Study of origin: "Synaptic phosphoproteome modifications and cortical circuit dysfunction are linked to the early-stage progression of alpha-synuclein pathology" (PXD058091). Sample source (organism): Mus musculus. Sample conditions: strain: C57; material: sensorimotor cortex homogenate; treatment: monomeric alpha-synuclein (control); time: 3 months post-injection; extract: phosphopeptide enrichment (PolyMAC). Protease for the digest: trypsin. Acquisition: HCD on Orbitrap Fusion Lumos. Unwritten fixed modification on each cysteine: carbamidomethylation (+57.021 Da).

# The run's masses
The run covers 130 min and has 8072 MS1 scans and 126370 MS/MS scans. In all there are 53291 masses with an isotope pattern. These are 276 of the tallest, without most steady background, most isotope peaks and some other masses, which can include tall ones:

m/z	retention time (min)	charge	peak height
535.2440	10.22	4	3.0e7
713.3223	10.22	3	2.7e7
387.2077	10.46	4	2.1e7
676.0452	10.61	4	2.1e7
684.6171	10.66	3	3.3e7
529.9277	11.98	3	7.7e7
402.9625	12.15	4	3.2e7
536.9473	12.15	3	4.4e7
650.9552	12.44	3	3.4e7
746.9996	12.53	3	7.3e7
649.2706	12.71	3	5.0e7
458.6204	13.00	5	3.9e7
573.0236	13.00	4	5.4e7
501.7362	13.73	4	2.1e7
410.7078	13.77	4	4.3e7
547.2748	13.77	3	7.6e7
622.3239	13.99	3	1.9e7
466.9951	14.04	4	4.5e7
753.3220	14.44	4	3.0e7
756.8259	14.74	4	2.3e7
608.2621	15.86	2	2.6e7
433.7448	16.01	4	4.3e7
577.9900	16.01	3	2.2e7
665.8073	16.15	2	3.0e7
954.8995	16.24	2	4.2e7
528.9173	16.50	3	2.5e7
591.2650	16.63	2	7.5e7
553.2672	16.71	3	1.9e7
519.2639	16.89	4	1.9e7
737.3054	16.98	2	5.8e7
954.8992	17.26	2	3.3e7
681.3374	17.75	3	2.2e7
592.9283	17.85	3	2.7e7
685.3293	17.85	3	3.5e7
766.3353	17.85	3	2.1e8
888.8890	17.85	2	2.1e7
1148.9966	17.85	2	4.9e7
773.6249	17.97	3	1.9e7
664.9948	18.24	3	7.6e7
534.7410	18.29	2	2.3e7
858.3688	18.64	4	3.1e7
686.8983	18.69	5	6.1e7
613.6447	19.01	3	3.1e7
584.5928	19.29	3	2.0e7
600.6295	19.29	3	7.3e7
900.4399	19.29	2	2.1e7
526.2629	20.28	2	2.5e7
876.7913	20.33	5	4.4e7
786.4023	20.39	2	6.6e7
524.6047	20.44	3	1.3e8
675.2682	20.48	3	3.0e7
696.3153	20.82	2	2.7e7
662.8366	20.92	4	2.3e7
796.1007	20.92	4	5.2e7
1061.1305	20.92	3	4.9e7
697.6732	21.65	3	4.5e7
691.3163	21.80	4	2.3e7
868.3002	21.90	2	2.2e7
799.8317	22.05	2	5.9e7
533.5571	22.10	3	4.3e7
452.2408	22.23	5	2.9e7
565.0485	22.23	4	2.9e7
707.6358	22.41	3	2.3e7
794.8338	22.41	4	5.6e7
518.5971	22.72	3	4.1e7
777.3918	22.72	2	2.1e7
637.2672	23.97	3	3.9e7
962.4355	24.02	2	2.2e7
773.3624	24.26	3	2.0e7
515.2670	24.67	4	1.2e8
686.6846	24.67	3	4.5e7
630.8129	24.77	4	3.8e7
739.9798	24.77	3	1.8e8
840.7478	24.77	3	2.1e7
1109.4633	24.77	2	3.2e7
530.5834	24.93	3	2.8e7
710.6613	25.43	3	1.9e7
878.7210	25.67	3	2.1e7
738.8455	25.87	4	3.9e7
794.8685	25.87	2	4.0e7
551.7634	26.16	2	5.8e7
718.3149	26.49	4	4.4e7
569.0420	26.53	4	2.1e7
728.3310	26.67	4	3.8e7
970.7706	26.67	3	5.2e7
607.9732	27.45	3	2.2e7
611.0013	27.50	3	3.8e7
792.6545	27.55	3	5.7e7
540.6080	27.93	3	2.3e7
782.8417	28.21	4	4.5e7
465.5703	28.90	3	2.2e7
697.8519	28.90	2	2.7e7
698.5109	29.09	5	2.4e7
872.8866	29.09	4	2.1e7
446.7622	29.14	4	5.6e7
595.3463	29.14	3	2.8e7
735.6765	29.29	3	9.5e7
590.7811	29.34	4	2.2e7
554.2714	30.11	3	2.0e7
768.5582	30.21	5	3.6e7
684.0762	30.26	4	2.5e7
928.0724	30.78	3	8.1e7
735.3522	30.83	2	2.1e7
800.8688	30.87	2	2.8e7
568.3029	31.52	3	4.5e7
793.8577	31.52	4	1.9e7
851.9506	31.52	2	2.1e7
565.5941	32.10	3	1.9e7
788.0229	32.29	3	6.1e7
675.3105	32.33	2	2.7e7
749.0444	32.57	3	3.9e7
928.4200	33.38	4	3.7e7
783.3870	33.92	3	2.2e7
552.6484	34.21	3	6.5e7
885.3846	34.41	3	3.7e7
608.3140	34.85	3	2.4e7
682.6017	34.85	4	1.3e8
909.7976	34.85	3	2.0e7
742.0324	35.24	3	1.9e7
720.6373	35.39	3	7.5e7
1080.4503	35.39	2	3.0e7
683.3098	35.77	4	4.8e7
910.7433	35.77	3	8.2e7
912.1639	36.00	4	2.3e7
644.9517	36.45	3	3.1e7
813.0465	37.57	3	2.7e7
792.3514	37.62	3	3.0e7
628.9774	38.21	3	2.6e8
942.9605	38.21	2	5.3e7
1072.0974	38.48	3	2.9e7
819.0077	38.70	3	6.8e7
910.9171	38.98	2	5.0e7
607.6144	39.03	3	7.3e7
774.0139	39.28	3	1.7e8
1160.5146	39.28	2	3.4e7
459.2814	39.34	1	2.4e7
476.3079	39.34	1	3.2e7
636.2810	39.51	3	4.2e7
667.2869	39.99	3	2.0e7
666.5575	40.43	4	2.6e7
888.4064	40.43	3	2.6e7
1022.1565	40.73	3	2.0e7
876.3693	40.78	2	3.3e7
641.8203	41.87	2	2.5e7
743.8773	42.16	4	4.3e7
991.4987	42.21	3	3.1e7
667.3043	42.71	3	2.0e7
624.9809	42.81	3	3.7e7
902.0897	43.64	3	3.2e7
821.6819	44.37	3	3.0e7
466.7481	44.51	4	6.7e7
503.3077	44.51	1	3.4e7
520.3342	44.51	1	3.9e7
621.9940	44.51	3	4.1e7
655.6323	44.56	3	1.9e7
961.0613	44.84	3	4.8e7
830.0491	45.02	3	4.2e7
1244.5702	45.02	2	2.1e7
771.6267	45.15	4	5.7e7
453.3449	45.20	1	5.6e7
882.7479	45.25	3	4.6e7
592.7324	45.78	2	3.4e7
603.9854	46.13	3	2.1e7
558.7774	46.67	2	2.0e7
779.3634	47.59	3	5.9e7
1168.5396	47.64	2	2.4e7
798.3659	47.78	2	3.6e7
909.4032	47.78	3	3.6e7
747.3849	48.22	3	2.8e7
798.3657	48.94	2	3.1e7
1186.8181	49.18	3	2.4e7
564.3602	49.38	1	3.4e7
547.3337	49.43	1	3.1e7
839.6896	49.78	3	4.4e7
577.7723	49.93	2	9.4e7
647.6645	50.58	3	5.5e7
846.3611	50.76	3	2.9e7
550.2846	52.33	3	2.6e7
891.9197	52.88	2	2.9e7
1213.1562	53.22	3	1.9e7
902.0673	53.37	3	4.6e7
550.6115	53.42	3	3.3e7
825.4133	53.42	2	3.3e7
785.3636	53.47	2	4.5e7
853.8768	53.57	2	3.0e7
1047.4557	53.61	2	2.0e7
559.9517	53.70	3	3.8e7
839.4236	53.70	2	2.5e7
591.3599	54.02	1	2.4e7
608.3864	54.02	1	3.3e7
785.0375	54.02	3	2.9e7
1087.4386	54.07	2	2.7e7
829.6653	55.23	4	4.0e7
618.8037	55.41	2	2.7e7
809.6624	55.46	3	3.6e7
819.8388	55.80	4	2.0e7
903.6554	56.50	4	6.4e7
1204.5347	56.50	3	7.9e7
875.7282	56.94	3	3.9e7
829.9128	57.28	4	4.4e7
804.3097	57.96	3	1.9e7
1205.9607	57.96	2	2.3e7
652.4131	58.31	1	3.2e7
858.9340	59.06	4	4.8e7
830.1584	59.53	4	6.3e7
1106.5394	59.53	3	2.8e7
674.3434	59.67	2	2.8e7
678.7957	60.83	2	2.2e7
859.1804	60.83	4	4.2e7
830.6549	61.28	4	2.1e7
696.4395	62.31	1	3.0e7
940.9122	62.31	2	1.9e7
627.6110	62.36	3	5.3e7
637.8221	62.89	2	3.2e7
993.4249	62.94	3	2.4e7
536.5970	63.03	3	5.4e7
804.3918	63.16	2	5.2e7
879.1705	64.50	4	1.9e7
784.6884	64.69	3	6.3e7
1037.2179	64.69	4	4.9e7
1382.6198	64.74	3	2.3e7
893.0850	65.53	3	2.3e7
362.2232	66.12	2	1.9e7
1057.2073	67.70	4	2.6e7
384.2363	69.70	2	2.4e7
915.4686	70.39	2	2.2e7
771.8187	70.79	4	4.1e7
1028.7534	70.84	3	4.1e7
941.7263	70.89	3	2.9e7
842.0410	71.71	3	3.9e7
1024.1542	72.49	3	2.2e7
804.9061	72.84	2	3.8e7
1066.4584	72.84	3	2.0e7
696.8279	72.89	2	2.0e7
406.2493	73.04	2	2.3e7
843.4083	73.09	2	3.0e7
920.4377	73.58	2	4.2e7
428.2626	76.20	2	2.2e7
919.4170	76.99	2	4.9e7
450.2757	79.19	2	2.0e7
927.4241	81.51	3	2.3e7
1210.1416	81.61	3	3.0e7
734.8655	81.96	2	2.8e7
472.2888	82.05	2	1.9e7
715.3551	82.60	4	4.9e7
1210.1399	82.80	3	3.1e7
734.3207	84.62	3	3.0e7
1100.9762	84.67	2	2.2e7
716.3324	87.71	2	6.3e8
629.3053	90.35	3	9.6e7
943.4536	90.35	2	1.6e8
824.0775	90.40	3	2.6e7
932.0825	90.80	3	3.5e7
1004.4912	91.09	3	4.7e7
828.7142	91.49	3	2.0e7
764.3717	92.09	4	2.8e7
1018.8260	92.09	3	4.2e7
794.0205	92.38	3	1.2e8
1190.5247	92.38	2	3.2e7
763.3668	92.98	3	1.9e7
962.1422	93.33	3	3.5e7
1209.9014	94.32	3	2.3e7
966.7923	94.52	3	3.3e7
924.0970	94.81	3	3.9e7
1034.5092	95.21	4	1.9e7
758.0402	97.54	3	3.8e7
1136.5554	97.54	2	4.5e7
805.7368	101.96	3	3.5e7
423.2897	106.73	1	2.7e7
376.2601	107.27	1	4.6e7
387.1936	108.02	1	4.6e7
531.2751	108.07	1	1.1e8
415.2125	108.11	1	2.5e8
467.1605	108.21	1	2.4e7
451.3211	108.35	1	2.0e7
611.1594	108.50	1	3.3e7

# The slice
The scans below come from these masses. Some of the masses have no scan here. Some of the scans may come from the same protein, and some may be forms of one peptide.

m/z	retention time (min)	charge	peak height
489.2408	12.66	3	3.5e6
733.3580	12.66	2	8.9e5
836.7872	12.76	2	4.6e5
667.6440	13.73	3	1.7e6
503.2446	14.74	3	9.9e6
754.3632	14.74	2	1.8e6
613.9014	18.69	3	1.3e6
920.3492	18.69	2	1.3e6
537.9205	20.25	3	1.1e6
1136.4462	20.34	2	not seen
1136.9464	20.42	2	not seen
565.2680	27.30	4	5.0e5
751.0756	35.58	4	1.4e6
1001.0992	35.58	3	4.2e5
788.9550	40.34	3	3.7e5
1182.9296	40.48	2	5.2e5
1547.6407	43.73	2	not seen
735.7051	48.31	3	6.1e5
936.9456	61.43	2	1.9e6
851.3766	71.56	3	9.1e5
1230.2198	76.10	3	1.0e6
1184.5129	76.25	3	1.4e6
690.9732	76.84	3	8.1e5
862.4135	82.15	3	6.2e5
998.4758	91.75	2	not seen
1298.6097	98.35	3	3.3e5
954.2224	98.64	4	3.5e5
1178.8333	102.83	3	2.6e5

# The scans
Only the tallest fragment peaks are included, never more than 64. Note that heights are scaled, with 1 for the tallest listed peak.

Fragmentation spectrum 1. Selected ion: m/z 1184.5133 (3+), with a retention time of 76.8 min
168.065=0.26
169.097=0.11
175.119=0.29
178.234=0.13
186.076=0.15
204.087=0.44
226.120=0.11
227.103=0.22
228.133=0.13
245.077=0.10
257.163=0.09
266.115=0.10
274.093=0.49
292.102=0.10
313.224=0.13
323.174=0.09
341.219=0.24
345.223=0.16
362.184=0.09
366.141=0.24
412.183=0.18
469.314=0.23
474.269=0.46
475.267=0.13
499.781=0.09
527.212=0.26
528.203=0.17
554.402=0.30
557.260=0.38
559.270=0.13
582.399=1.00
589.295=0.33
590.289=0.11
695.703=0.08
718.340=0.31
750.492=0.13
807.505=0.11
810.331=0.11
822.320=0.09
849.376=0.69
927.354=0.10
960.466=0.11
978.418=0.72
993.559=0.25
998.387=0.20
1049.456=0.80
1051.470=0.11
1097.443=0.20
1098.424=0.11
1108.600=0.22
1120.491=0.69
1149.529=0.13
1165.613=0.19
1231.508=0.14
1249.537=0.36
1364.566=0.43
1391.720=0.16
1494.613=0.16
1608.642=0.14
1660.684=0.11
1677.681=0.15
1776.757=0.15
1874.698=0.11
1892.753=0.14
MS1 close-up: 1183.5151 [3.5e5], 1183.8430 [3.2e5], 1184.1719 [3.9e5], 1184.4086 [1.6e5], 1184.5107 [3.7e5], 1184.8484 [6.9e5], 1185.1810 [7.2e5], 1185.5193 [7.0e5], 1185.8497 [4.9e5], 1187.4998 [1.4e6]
Ions assigned:
175.119  y1
345.223  y3
474.269  y4
589.295  y5
718.340  y6
849.376  y7
978.418  y8
1049.456  y9
1120.491  y10
1249.537  y11
1364.566  y12
1608.642  y14
1874.698  y16
469.314  b5
582.399  b6
750.492  b8
807.505  b9
993.559  b11
257.163  y2-NH3
1231.508  y11-H2O
554.402  a6
169.097  int PA
226.120  int PAG
227.103  int PE
228.133  int LGG
245.077  int DE
341.219  int LGGL
412.183  int PAGGE
Possible identities:
#1 KLGGLLPAGGENGPEATDVS[Phospho]DEDEAAEMEDEAVR - likely, 80%
#2 KLGGLLPAGGENGPEAT[Phospho]DVSDEDEAAEMEDEAVR - long shot, 10%
These differ only in where the modification sits.
Protein: 1-phosphatidylinositol 4,5-bisphosphate phosphodiesterase delta-1 (Plcd1, Q8R3B1)

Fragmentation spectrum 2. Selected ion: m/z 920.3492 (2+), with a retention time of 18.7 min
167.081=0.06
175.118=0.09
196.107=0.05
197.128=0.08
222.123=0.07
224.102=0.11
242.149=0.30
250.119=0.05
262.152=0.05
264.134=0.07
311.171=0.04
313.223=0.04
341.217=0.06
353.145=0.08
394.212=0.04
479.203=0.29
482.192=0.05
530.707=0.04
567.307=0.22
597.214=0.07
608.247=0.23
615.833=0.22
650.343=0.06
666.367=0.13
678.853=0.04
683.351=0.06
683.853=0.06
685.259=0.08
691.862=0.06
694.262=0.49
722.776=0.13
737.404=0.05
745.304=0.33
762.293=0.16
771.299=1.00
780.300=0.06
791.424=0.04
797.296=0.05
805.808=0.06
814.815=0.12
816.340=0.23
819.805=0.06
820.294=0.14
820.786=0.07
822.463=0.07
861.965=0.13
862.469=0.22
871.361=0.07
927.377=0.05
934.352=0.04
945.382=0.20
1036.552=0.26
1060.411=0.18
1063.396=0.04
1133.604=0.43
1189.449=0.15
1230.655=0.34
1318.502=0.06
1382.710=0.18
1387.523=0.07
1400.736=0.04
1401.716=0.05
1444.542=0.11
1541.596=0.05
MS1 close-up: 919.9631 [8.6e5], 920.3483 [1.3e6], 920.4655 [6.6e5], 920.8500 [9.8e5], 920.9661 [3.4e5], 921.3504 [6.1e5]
Ions assigned:
175.118  y1
262.152  y2
479.203  y4
608.247  y5
745.304  y6
816.340  y7
945.382  y8
1060.411  y9
530.707  y9++
1189.449  y10
1318.502  y11
820.294  y14++
927.377  y8-H2O
1387.523  y12-H3PO4
694.262  y12-H3PO4++
1444.542  y13-H3PO4
722.776  y13-H3PO4++
1541.596  y14-H3PO4
771.299  y14-H3PO4++
814.815  y15-H3PO4++
871.361  precursor-H3PO4++
Possible identities:
#1 LSPGS[Phospho]EEDEAHEGCSR - near certain, 99%
Protein: Isoform 4 of Synaptotagmin-7 (Syt7, Q9R0N7-4) (or a close relative)

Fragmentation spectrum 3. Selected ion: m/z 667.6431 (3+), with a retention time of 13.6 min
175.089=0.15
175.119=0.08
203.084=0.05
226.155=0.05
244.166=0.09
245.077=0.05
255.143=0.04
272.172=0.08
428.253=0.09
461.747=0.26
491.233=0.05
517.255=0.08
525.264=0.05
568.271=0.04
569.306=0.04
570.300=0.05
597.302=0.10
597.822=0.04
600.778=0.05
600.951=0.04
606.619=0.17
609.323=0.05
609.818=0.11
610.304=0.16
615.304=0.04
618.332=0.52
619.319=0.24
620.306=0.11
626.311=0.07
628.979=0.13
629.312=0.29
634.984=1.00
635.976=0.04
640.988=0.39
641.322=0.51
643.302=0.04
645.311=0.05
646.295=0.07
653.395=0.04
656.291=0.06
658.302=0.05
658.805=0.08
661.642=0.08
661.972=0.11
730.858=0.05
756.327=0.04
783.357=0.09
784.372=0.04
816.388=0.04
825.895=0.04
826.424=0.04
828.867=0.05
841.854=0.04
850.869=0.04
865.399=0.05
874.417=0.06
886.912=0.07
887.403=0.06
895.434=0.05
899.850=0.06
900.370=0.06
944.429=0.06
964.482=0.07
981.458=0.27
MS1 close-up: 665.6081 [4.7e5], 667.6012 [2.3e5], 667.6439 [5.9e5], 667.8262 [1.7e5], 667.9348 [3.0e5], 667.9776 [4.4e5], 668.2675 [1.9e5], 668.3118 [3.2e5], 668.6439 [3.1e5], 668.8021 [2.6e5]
Ions assigned:
175.119  y1
272.172  y2
517.255  y4
646.295  y5
783.357  y6
981.458  y8
491.233  y8++
255.143  y2-NH3
895.434  y15-H3PO4++
461.747  b8-H3PO4++
600.778  b10-H2O++
816.388  b14-H3PO4++
634.984  precursor-H3PO4+++
661.642  precursor-H2O+++
661.972  precursor-NH3+++
Possible identities:
#1 ISENPRRS[Phospho]PTHEMNPR - likely, 80%
#2 IS[Phospho]ENPRRSPTHEMNPR - long shot, 10%
These differ only in where the modification sits.
Protein: Opalin (Opalin, Q7M750)

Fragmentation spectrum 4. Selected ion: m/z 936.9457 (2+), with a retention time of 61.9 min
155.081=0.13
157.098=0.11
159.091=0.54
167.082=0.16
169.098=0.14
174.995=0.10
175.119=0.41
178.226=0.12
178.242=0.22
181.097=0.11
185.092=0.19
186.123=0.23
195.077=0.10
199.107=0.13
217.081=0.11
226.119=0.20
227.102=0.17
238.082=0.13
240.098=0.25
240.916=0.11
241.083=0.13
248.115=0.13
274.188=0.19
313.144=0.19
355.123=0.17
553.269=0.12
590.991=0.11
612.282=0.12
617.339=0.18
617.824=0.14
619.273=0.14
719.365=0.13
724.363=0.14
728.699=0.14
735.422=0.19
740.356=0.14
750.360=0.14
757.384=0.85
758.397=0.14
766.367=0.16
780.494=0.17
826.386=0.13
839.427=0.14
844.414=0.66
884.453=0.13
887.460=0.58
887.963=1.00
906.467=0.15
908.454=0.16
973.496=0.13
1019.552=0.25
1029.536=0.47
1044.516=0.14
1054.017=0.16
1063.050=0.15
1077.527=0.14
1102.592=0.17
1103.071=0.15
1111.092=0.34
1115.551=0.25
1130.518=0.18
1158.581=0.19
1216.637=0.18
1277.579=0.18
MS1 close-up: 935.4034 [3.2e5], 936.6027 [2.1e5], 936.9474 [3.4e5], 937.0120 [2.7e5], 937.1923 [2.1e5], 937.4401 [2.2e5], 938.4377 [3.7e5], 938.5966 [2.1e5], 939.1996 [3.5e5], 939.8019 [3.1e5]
Ions assigned: nothing assigned
Possible identities: unassigned

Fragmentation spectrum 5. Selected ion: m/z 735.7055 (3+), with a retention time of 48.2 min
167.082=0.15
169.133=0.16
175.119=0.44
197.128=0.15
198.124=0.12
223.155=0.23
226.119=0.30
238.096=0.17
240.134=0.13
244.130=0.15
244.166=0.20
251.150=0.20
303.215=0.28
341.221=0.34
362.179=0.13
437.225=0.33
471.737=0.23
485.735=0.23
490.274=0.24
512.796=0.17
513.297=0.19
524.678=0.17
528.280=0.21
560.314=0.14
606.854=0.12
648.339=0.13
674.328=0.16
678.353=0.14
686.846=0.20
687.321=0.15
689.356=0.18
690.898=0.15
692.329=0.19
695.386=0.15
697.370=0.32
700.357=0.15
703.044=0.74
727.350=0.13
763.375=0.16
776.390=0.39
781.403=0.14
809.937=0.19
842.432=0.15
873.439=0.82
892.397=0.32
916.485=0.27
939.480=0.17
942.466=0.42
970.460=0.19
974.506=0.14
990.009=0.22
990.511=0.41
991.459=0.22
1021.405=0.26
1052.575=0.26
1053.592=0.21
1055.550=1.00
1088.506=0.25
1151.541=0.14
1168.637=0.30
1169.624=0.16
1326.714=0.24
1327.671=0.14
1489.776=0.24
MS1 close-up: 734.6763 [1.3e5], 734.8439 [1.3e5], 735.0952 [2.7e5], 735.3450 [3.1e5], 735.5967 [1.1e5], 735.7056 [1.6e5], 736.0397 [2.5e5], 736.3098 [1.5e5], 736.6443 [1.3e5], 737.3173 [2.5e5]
Ions assigned: nothing assigned
Possible identities: no peptide assigned

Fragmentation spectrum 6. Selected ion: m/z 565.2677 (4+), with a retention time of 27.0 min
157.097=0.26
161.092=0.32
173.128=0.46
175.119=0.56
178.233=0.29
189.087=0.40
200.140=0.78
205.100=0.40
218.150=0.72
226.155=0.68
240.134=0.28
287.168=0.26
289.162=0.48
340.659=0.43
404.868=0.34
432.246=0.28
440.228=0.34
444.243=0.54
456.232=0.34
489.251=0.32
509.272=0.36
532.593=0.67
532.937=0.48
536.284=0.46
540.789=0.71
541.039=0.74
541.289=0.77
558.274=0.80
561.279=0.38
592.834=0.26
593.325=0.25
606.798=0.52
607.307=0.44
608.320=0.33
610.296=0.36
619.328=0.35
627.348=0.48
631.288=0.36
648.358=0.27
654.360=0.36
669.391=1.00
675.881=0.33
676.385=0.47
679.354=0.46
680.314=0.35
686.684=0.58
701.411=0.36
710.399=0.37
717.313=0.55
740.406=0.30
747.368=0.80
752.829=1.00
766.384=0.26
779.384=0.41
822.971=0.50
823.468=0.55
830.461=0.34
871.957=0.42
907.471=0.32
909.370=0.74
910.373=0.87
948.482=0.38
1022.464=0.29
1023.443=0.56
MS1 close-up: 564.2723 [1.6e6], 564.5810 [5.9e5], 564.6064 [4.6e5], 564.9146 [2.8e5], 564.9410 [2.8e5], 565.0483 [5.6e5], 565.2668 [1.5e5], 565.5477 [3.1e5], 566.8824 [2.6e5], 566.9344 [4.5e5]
Ions assigned:
175.119  y1
456.232  y4
747.368  y7
558.274  y11++
606.798  y12++
404.868  y12+++
440.228  b4
608.320  b6
679.354  b7
766.384  b8
948.482  b10-H3PO4
Possible identities:
#1 RPDAPAASLS[Phospho]PPAAEPGHSGHR - likely, 75%
#2 RPDAPAAS[Phospho]LSPPAAEPGHSGHR - long shot, 10%
These differ only in where the modification sits.
Protein: Smad nuclear-interacting protein 1 (Snip1, Q8BIZ6)

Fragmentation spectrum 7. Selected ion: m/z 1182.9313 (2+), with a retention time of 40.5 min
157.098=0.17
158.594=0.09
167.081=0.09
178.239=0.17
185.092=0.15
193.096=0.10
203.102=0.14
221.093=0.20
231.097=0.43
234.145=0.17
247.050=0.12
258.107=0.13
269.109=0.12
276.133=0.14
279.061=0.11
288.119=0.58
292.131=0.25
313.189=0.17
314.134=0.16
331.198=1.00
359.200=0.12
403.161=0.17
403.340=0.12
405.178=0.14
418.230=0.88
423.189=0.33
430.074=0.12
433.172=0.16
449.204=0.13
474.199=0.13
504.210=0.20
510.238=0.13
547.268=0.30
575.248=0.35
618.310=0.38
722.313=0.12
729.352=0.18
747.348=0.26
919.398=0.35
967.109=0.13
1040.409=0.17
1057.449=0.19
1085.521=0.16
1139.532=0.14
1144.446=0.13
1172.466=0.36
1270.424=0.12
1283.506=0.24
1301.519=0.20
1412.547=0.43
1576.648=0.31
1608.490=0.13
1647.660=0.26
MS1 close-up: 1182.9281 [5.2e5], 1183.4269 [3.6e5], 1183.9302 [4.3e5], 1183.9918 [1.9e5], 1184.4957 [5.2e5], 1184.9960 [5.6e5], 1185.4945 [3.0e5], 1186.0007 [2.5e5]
Ions assigned:
234.145  y2
331.198  y3
418.230  y4
547.268  y5
618.310  y6
747.348  y7
919.398  y9
231.097  b2
288.119  b3
313.189  y3-H2O
1608.490  y14-NH3
433.172  b4-H2O
504.210  b5-H2O
575.248  b6-H2O
722.313  b7-H2O
203.102  a2
157.098  int SP-CO
167.081  int SP-H2O
185.092  int SP
193.096  int GY-CO
221.093  int GY
258.107  int QE
276.133  int FQ
292.131  int GYA
314.134  int ESP
405.178  int FQE
Possible identities:
#1 TEGYAAFQEDS[Phospho]S[Phospho]GDEAESPSK - very likely, 95%
Protein: RalA-binding protein 1 (Ralbp1, Q62172)

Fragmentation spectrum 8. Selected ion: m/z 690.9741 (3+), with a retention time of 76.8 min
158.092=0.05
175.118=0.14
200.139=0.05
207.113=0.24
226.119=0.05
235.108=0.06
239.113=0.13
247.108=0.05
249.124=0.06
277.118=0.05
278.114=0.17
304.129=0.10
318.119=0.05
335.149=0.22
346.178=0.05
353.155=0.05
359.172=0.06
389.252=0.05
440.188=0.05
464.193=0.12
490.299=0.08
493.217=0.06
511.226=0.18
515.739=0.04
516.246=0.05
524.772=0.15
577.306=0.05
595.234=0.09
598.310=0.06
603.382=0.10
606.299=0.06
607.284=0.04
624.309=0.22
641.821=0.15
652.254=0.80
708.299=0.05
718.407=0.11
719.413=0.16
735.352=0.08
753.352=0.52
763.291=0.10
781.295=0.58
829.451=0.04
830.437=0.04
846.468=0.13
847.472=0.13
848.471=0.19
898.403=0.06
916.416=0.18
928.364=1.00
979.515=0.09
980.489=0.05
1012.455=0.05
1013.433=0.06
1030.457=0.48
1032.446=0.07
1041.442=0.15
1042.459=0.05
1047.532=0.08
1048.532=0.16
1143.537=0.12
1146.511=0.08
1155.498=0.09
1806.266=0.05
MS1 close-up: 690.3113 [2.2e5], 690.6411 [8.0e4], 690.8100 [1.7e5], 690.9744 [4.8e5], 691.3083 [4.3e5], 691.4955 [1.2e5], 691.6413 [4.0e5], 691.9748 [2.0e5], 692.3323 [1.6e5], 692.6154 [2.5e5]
Ions assigned:
175.118  y1
335.149  y2
464.193  y3
595.234  y4
652.254  y5
781.295  y6
928.364  y7
1041.442  y8
1155.498  y9
239.113  b2
353.155  b3
440.188  b4
511.226  b5
624.309  b6
753.352  b7
916.416  b8
1030.457  b9
1143.537  b10
158.092  y1-NH3
318.119  y2-NH3
763.291  y6-H2O
493.217  b5-H2O
247.108  b5-H2O++
606.299  b6-H2O
607.284  b6-NH3
898.403  b8-H2O
1012.455  b9-H2O
1013.433  b9-NH3
249.124  int FE-CO
277.118  int FE
278.114  int YN
Possible identities:
#1 THNSALEYNIFEGMECR - near certain, 99%
Protein: Dihydropyrimidinase-related protein 2 (Dpysl2, O08553)

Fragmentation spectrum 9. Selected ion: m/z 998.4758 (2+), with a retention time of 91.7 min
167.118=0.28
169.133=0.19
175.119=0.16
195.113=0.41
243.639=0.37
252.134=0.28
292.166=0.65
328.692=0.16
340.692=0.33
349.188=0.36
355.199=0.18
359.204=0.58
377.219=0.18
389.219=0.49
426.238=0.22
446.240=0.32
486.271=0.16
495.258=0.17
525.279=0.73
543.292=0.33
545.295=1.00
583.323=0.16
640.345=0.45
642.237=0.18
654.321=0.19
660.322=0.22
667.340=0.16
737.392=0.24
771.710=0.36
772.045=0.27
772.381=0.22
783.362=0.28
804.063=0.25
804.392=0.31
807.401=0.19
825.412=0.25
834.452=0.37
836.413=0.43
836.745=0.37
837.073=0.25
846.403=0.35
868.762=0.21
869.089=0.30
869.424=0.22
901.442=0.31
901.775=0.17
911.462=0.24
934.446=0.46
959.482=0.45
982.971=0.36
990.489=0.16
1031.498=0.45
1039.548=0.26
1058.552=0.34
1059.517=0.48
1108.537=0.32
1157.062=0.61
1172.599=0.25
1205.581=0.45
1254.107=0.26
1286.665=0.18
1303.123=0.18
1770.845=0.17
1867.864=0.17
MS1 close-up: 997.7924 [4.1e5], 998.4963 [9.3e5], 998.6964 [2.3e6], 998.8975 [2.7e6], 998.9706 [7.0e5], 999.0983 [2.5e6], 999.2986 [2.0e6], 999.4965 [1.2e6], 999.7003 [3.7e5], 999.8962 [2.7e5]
Ions assigned:
545.295  y5
660.322  y6
846.403  y7
959.482  y8
1058.552  y9
1286.665  y11
426.238  b5-H3PO4
Possible identities:
#1 ISVGS[Phospho]DADLVIWDPDSVK - toss-up, 50%
#2 IS[Phospho]VGSDADLVIWDPDSVK - toss-up, 40%
These differ only in where the modification sits.
Protein: Dihydropyrimidinase-related protein 2 (Dpysl2, O08553)

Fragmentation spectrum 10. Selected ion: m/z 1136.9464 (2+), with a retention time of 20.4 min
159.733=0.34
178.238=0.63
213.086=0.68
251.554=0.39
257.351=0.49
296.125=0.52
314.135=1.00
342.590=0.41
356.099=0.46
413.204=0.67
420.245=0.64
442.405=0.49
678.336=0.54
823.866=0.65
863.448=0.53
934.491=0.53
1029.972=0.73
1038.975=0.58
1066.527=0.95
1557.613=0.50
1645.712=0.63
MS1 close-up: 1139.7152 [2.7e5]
Ions assigned:
420.245  y4
678.336  y6
863.448  y8
934.491  y9
213.086  b2-H2O
314.135  b3-H3PO4
413.204  b4-H3PO4
Possible identities:
#1 ETT[Phospho]VAS[Phospho]DSEEEAGKEESSVK at M+1 - long shot, 25%
#2 ET[Phospho]TVAS[Phospho]DSEEEAGKEESSVK at M+1 - long shot, 20%
#3 ETTVAS[Phospho]DS[Phospho]EEEAGKEESSVK at M+1 - long shot, 20%
#4 ETT[Phospho]VASDS[Phospho]EEEAGKEESSVK at M+1 - long shot, 15%
These differ only in where the modification sits.
Protein: Protein IWS1 homolog (Iws1, Q8C1D8), if the peptide is right

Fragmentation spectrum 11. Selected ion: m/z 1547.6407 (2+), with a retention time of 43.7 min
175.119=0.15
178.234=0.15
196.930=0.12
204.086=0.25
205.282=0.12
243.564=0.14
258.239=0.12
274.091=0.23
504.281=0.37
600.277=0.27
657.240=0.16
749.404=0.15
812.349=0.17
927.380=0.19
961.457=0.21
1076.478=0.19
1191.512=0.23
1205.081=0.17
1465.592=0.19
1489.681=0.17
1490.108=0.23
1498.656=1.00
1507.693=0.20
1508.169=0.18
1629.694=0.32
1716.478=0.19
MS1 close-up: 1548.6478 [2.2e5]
Ions assigned:
175.119  y1
504.281  y4
961.457  y8
1076.478  y9
1191.512  y10
1629.694  y14
1465.592  b13
600.277  b6-H3PO4
812.349  b8-H3PO4
927.380  b9-H3PO4
1498.656  precursor-H3PO4++
Possible identities:
#1 TS[Phospho]RGSEPDDAQLQPPEDDDVNEDTVER - toss-up, 40%
#2 TSRGS[Phospho]EPDDAQLQPPEDDDVNEDTVER - long shot, 35%
#3 T[Phospho]SRGSEPDDAQLQPPEDDDVNEDTVER - long shot, 15%
These differ only in where the modification sits.
Protein: RELT-like protein 2 (Rell2, Q8BRJ3)

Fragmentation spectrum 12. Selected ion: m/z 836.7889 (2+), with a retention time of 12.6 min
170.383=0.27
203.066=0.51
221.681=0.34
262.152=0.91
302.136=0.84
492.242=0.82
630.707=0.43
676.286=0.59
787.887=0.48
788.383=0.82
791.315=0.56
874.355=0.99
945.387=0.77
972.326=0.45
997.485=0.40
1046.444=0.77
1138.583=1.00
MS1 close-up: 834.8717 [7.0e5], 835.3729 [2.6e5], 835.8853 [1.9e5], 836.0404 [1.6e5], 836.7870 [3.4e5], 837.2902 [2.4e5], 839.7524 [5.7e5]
Ions assigned:
262.152  y2
492.242  y4
203.066  b2
302.136  b3
676.286  y6-H3PO4
791.315  y7-H3PO4
972.326  y8-H3PO4
Possible identities:
#1 SDVETAT[Phospho]DS[Phospho]DTESR - likely, 75%
#2 SDVET[Phospho]ATDS[Phospho]DTESR - long shot, 20%
These differ only in where the modification sits.
Protein: Disks large-associated protein 2 (Dlgap2, Q8BJ42)

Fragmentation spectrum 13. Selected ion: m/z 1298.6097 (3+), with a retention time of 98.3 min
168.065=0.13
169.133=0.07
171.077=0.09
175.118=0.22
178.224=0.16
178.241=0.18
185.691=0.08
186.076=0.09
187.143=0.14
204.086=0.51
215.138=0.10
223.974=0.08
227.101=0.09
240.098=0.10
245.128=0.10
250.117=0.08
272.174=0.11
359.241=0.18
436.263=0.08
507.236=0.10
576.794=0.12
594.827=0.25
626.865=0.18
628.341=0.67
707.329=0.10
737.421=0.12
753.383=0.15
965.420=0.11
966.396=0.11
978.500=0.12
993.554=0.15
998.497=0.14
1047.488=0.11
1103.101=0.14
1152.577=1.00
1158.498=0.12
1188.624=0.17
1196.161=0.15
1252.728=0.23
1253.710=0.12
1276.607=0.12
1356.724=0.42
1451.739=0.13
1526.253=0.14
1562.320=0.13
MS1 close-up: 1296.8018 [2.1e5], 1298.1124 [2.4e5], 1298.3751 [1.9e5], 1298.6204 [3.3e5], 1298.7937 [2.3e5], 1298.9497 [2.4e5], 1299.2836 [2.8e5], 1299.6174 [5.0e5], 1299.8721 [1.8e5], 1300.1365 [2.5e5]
Ions assigned:
175.118  y1
359.241  y3
628.341  y6
998.497  y9
1152.577  y11
576.794  y11++
1451.739  y14
215.138  b2
507.236  b4
707.329  b6
965.420  b8
187.143  a2
Possible identities:
#1 TLYEEAEEASDISQQVANLAIS[Phospho]PTTPGPSWPGDALR - likely, 65%
#2 TLYEEAEEAS[Phospho]DISQQVANLAISPTTPGPSWPGDALR - long shot, 15%
#3 TLYEEAEEASDIS[Phospho]QQVANLAISPTTPGPSWPGDALR - long shot, 5%
These differ only in where the modification sits.
Protein: Neurochondrin (Ncdn, Q9Z0E0)

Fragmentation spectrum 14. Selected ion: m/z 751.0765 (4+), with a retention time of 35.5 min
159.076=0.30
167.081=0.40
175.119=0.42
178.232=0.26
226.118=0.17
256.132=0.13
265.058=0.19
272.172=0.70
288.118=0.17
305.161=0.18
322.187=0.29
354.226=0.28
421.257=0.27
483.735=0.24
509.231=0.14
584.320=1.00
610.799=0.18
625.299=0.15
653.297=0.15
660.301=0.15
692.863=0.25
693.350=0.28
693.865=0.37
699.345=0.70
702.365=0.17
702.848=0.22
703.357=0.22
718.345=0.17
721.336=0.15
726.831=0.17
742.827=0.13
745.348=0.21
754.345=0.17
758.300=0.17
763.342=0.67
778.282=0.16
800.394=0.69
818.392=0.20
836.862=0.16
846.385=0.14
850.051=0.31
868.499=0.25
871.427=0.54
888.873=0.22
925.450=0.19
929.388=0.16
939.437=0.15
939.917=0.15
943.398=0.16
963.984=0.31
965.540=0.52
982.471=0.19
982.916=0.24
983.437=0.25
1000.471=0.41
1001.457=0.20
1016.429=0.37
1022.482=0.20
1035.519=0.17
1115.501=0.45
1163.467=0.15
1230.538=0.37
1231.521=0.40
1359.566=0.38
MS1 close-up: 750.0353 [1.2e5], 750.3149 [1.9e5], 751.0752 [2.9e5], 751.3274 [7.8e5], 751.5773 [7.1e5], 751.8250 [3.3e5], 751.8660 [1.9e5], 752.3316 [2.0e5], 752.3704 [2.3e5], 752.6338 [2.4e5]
Ions assigned:
584.320  y5
699.345  y6
929.388  y8
1016.429  y9
1115.501  y10
763.342  y14++
509.231  y14+++
159.076  b2
288.118  b3
754.345  y14-H2O++
625.299  b12-H3PO4++
Possible identities:
#1 TGEPS[Phospho]PPHDVLHEPPDTVSDDDKDHGK - very likely, 90%
Protein: RalA-binding protein 1 (Ralbp1, Q62172)

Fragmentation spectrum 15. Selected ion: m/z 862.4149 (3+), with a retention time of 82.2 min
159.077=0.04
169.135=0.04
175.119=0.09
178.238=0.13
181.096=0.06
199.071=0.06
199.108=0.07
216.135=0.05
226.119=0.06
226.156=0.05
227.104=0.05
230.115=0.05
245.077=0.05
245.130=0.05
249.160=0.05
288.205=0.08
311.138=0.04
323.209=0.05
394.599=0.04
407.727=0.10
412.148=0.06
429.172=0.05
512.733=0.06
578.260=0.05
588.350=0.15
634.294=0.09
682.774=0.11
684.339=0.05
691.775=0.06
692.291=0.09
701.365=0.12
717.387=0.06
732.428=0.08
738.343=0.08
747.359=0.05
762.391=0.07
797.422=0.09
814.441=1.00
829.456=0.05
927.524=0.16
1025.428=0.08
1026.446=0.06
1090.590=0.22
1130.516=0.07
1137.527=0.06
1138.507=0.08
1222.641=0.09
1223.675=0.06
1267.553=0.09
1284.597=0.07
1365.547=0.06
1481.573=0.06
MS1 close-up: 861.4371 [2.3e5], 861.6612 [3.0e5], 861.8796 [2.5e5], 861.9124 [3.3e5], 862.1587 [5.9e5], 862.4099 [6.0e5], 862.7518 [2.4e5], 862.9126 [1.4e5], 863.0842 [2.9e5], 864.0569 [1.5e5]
Ions assigned:
288.205  y2
588.350  y5
717.387  y6
814.441  y7
407.727  y7++
927.524  y8
1090.590  y9
691.775  b12++
797.422  y7-NH3
1284.597  b12-H3PO4
1365.547  b12-NH3
682.774  b12-H2O++
1026.446  b18-NH3++
199.108  int PE-CO
227.104  int PE
230.115  int QT
Possible identities:
#1 QNS[Phospho]ATERADSIEIYIPEAQTRL - toss-up, 40%
#2 QNSATERADS[Phospho]IEIYIPEAQTRL - long shot, 30%
#3 QNSAT[Phospho]ERADSIEIYIPEAQTRL - long shot, 20%
These differ only in where the modification sits.
Protein: Disks large-associated protein 2 (Dlgap2, Q8BJ42)

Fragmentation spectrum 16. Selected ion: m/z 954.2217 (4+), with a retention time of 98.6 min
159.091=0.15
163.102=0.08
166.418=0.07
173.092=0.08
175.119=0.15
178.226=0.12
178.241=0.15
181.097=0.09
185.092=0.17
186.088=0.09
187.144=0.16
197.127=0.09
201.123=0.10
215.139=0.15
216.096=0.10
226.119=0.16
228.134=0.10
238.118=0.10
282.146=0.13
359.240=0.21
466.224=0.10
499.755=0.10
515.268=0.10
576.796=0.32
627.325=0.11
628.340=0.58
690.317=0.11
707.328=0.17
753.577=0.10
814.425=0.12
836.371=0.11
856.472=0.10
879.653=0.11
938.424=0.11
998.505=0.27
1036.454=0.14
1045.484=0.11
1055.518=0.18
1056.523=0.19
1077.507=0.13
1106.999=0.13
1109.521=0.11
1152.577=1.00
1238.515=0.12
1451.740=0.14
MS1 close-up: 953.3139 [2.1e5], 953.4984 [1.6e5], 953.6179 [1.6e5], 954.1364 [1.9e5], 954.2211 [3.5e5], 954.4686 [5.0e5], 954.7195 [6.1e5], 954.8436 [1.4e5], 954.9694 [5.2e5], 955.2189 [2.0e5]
Ions assigned:
175.119  y1
359.240  y3
628.340  y6
814.425  y7
998.505  y9
499.755  y9++
1055.518  y10
1152.577  y11
576.796  y11++
627.325  y12++
1451.740  y14
215.139  b2
707.328  b6
836.371  b7
1036.454  b9
1238.515  b11
197.127  b2-H2O
187.144  a2
185.092  int SP
186.088  int AN
201.123  int IS
228.134  int QV
159.091  imm. W
1056.523  y10 isotope
Possible identities:
#1 TLYEEAEEASDISQQVANLAISPTTPGPSWPGDALR - very likely, 90%
Protein: Neurochondrin (Ncdn, Q9Z0E0)

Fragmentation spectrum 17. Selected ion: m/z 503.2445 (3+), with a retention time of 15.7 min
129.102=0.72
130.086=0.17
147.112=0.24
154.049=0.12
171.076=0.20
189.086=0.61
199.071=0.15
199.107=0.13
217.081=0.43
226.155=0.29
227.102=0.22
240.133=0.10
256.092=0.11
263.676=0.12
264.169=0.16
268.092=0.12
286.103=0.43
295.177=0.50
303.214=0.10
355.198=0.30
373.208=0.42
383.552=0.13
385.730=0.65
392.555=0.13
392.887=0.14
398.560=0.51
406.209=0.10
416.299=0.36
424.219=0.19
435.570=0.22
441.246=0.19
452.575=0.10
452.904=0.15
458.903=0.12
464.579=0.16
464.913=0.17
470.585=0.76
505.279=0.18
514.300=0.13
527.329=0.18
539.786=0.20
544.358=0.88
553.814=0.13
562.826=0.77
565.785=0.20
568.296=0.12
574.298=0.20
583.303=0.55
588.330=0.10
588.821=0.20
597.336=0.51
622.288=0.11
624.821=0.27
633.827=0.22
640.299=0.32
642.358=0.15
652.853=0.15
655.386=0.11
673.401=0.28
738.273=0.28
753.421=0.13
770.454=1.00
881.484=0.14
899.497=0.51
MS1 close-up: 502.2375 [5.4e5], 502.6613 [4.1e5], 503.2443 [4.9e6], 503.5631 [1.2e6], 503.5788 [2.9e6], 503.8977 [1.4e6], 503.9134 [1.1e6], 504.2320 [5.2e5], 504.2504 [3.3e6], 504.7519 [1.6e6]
Ions assigned:
147.112  y1
303.214  y2
416.299  y3
544.358  y4
673.401  y5
770.454  y6
385.730  y6++
899.497  y7
514.300  y8++
562.826  y9++
217.081  b2
738.273  b6
129.102  y1-H2O
130.086  y1-NH3
527.329  y4-NH3
264.169  y4-NH3++
655.386  y5-H2O
753.421  y6-NH3
881.484  y7-H2O
441.246  y7-H2O++
597.336  y10-H3PO4++
199.071  b2-H2O
286.103  b3-H3PO4
640.299  b6-H3PO4
189.086  a2
470.585  precursor-H3PO4+++
199.107  int EP-CO
226.155  int PK
227.102  int EP
355.198  int PKE
Possible identities:
#1 SES[Phospho]PKEPEQLRK - near certain, 99%
Protein: Heterogeneous nuclear ribonucleoprotein A1 (Hnrnpa1, P49312)

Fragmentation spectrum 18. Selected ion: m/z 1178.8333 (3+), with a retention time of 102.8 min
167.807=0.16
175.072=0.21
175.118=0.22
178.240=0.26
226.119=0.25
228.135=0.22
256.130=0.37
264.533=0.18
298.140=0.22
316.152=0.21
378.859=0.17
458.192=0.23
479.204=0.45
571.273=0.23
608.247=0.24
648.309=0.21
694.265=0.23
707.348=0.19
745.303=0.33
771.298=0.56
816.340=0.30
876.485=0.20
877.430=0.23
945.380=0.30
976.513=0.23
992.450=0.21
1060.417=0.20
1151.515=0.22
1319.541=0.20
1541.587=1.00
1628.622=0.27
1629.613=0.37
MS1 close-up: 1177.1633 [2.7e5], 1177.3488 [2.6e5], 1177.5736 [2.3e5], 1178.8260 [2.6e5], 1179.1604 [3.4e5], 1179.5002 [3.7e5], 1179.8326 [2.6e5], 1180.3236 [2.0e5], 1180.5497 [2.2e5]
Ions assigned:
175.118  y1
479.204  y4
608.247  y5
745.303  y6
816.340  y7
945.380  y8
1060.417  y9
175.072  b2
694.265  y12-H3PO4++
1541.587  y14-H3PO4
771.298  y14-H3PO4++
1628.622  y15-H3PO4
256.130  b3-H2O
458.192  b5-H2O
571.273  b6-H2O
298.140  int SDL-H2O
316.152  int SDL
1629.613  y15-H3PO4 isotope
Possible identities:
#1 SSVSDLVNSLTSEMLMLSPGS[Phospho]EEDEAHEGCSR at M+1 - very likely, 90%
Protein: Isoform 4 of Synaptotagmin-7 (Syt7, Q9R0N7-4) (or a close relative)

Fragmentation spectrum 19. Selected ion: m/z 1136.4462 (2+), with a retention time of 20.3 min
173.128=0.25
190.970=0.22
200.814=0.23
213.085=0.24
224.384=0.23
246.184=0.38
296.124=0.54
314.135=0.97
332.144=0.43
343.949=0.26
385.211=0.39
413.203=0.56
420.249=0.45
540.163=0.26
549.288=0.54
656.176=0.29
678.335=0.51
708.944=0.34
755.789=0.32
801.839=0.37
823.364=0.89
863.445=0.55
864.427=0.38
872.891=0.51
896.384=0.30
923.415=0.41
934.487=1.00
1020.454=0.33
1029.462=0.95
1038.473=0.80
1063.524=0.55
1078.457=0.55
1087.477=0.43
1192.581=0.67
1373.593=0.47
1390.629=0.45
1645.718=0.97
Ions assigned:
246.184  y2
420.249  y4
549.288  y5
678.335  y6
863.445  y8
934.487  y9
1063.524  y10
1192.581  y11
332.144  b3
1390.629  y13-H3PO4
213.085  b2-H2O
314.135  b3-H2O
413.203  b4-H2O
Possible identities:
#1 ETTVAS[Phospho]DS[Phospho]EEEAGKEESSVK - likely, 65%
#2 ETT[Phospho]VASDS[Phospho]EEEAGKEESSVK - long shot, 15%
#3 ETT[Phospho]VAS[Phospho]DSEEEAGKEESSVK - long shot, 10%
These differ only in where the modification sits.
Protein: Protein IWS1 homolog (Iws1, Q8C1D8)

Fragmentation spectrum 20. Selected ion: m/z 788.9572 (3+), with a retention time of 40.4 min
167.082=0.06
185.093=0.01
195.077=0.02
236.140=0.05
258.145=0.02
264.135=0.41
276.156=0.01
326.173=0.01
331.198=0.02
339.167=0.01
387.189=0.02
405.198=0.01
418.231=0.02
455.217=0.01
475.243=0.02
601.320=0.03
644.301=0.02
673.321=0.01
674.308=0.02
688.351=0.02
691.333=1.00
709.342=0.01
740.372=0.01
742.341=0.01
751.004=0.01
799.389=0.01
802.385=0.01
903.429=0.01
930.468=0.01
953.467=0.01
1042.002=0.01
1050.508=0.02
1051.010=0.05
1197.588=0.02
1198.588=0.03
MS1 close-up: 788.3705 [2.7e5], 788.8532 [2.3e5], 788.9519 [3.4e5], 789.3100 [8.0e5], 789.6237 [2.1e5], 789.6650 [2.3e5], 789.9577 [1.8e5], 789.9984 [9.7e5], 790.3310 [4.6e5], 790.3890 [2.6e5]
Ions assigned:
331.198  y3
418.231  y4
Possible identities:
#1 T[Phospho]EGYAAFQEDSS[Phospho]GDEAESPSK - long shot, 10%
#2 T[Phospho]EGYAAFQEDS[Phospho]SGDEAESPSK - long shot, 10%
#3 T[Phospho]EGYAAFQEDSSGDEAES[Phospho]PSK - long shot, 10%
#4 TEGYAAFQEDS[Phospho]S[Phospho]GDEAESPSK - long shot, 5%
These differ only in where the modification sits.
Protein: RalA-binding protein 1 (Ralbp1, Q62172), if the peptide is right

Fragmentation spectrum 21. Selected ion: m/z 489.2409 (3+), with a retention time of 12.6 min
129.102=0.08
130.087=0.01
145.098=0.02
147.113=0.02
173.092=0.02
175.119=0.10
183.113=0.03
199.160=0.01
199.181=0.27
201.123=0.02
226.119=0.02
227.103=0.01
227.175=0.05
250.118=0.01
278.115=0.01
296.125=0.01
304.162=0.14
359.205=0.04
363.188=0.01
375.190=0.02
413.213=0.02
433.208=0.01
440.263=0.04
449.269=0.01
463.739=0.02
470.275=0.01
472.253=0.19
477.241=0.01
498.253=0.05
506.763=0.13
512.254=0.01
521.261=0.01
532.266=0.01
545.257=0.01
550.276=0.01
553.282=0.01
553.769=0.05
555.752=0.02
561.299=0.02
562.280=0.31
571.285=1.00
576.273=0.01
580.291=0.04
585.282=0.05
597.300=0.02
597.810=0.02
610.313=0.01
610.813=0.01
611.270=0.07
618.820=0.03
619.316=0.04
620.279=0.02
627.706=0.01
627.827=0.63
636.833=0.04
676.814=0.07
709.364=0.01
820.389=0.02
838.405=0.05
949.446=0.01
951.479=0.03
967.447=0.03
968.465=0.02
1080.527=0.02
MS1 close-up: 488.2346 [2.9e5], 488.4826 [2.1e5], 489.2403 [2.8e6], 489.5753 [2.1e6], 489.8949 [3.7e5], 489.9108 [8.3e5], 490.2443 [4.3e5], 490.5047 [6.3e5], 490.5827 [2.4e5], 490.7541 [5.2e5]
Ions assigned:
175.119  y1
304.162  y2
433.208  y3
561.299  y4
359.205  y5++
472.253  y7++
555.752  y8++
676.814  y10++
227.175  b2
463.739  y7-NH3++
506.763  y8-H3PO4++
571.285  y9-H3PO4++
611.270  y9-H2O++
627.827  y10-H3PO4++
199.181  a2
227.103  int PE
Possible identities:
#1 IIES[Phospho]PERKEER - near certain, 99%
Protein: Disks large-associated protein 2 (Dlgap2, Q8BJ42)

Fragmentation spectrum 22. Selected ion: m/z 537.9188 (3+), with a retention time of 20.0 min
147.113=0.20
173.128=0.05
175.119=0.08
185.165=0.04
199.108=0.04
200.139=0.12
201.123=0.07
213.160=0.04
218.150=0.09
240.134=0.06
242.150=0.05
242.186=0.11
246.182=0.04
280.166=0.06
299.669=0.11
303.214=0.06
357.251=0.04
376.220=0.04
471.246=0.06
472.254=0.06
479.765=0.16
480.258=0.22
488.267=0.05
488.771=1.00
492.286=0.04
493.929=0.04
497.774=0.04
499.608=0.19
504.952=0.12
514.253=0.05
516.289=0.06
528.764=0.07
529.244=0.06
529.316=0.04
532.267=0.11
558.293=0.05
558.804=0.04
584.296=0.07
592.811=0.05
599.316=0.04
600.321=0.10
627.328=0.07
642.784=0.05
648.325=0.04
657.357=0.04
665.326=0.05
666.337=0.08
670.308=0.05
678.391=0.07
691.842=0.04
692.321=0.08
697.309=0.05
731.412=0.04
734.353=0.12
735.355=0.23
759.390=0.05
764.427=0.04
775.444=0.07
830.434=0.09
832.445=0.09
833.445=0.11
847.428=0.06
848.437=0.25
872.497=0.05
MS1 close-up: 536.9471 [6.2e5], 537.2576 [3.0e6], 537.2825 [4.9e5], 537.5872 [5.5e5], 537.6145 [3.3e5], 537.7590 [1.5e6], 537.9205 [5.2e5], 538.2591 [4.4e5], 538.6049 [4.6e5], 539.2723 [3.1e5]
Ions assigned:
147.113  y1
357.251  y3
678.391  y6
775.444  y7
872.497  y8
201.123  b2
242.186  y2-H2O
592.811  y11-H3PO4++
697.309  y12-H2O++
173.128  a2
Possible identities:
#1 LSEQDS[Phospho]PPPSHPLK - very likely, 85%
Protein: Ubiquitin carboxyl-terminal hydrolase 20 (Usp20, Q8C6M1)

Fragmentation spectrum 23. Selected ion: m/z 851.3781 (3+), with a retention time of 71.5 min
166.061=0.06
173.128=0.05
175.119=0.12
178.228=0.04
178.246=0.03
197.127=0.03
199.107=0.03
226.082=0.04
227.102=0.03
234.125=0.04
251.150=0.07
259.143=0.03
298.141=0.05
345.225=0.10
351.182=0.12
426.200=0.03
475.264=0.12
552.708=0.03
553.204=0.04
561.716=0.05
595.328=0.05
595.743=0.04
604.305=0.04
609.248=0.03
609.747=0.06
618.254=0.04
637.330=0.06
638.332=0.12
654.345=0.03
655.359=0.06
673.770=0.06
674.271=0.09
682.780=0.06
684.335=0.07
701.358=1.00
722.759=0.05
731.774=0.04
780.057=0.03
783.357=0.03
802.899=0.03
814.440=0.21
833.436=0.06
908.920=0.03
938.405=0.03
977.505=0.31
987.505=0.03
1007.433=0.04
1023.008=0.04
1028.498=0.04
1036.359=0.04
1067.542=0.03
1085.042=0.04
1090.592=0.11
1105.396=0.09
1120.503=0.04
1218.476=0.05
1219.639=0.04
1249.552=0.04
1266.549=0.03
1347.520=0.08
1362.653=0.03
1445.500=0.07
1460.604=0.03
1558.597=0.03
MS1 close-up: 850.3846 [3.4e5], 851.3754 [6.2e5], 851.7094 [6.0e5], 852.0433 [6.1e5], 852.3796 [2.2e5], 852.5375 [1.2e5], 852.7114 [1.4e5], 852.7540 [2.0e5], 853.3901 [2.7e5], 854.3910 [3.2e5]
Ions assigned:
175.119  y1
475.264  y4
604.305  y5
701.358  y6
351.182  y6++
814.440  y7
977.505  y8
1090.592  y9
1219.639  y10
731.774  b12++
259.143  y2-NH3
684.335  y6-NH3
987.505  y17-H3PO4++
1023.008  y18-H3PO4++
226.082  b2-NH3
561.716  b10-H3PO4++
618.254  b11-H3PO4++
1445.500  b12-NH3
682.780  b12-H3PO4++
722.759  b12-H2O++
1558.597  b13-NH3
199.107  int PE-CO
227.102  int PE
298.141  int PEA
426.200  int PEAQ
Possible identities:
#1 QNS[Phospho]ATERADS[Phospho]IEIYIPEAQTR - very likely, 85%
#2 QNS[Phospho]AT[Phospho]ERADSIEIYIPEAQTR - long shot, 15%
These differ only in where the modification sits.
Protein: Disks large-associated protein 2 (Dlgap2, Q8BJ42)

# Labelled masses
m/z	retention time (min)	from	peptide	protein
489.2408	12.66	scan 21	IIES[Phospho]PERKEER	Dlgap2
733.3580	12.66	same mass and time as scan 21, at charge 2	IIES[Phospho]PERKEER	Dlgap2
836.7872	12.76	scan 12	SDVETAT[Phospho]DS[Phospho]DTESR (site uncertain)	Dlgap2
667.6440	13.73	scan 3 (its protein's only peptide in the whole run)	ISENPRRS[Phospho]PTHEMNPR (site uncertain)	Opalin (rests on one peptide)
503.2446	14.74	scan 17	SES[Phospho]PKEPEQLRK	Hnrnpa1
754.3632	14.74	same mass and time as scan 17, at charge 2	SES[Phospho]PKEPEQLRK	Hnrnpa1
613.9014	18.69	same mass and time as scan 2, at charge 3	LSPGS[Phospho]EEDEAHEGCSR	Syt7 (or a close relative)
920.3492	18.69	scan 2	LSPGS[Phospho]EEDEAHEGCSR	Syt7 (or a close relative)
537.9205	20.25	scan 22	LSEQDS[Phospho]PPPSHPLK	Usp20
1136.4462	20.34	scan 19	ETTVAS[Phospho]DS[Phospho]EEEAGKEESSVK (site uncertain)	Iws1
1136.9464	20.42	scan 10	ETT[Phospho]VAS[Phospho]DSEEEAGKEESSVK at M+1 (only a guess)	Iws1, if the peptide is right
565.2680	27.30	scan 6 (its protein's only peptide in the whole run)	RPDAPAASLS[Phospho]PPAAEPGHSGHR (site uncertain)	Snip1 (rests on one peptide)
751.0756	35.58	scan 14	TGEPS[Phospho]PPHDVLHEPPDTVSDDDKDHGK	Ralbp1
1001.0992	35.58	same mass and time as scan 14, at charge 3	TGEPS[Phospho]PPHDVLHEPPDTVSDDDKDHGK	Ralbp1
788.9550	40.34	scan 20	T[Phospho]EGYAAFQEDSS[Phospho]GDEAESPSK (only a guess)	Ralbp1, if the peptide is right
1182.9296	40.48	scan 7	TEGYAAFQEDS[Phospho]S[Phospho]GDEAESPSK	Ralbp1
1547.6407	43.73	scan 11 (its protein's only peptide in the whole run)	TS[Phospho]RGSEPDDAQLQPPEDDDVNEDTVER (site uncertain)	Rell2 (rests on one peptide)
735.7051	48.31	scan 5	unknown	-
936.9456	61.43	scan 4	unknown	-
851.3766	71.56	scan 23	QNS[Phospho]ATERADS[Phospho]IEIYIPEAQTR (site uncertain)	Dlgap2
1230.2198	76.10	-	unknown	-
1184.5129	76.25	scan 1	KLGGLLPAGGENGPEATDVS[Phospho]DEDEAAEMEDEAVR (site uncertain)	Plcd1
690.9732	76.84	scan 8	THNSALEYNIFEGMECR	Dpysl2
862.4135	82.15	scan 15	QNS[Phospho]ATERADSIEIYIPEAQTRL (site uncertain)	Dlgap2
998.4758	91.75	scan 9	ISVGS[Phospho]DADLVIWDPDSVK (site uncertain)	Dpysl2
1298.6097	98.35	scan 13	TLYEEAEEASDISQQVANLAIS[Phospho]PTTPGPSWPGDALR (site uncertain)	Ncdn
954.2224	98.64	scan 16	TLYEEAEEASDISQQVANLAISPTTPGPSWPGDALR	Ncdn
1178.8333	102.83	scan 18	SSVSDLVNSLTSEMLMLSPGS[Phospho]EEDEAHEGCSR at M+1	Syt7 (or a close relative)

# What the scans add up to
- Scans 2 and 18: 2 peptides of Isoform 4 of Synaptotagmin-7 (Syt7, Q9R0N7-4). These scans cover residues 266-297 of its 567 residues. Each could also come from a close relative.
- Scans 7 and 14: 2 peptides of RalA-binding protein 1 (Ralbp1, Q62172). These scans cover residues 44-70 and 82-102 of its 648 residues. Scan 20 may belong here too.
- Scans 8 and 9: 2 peptides of Dihydropyrimidinase-related protein 2 (Dpysl2, O08553). These scans cover residues 401-418 and 424-440 of its 572 residues.
- Scans 12, 15, 21 and 23: 4 peptides of Disks large-associated protein 2 (Dlgap2, Q8BJ42). These scans cover residues 737-750, 980-990 and 1038-1059 of its 1059 residues.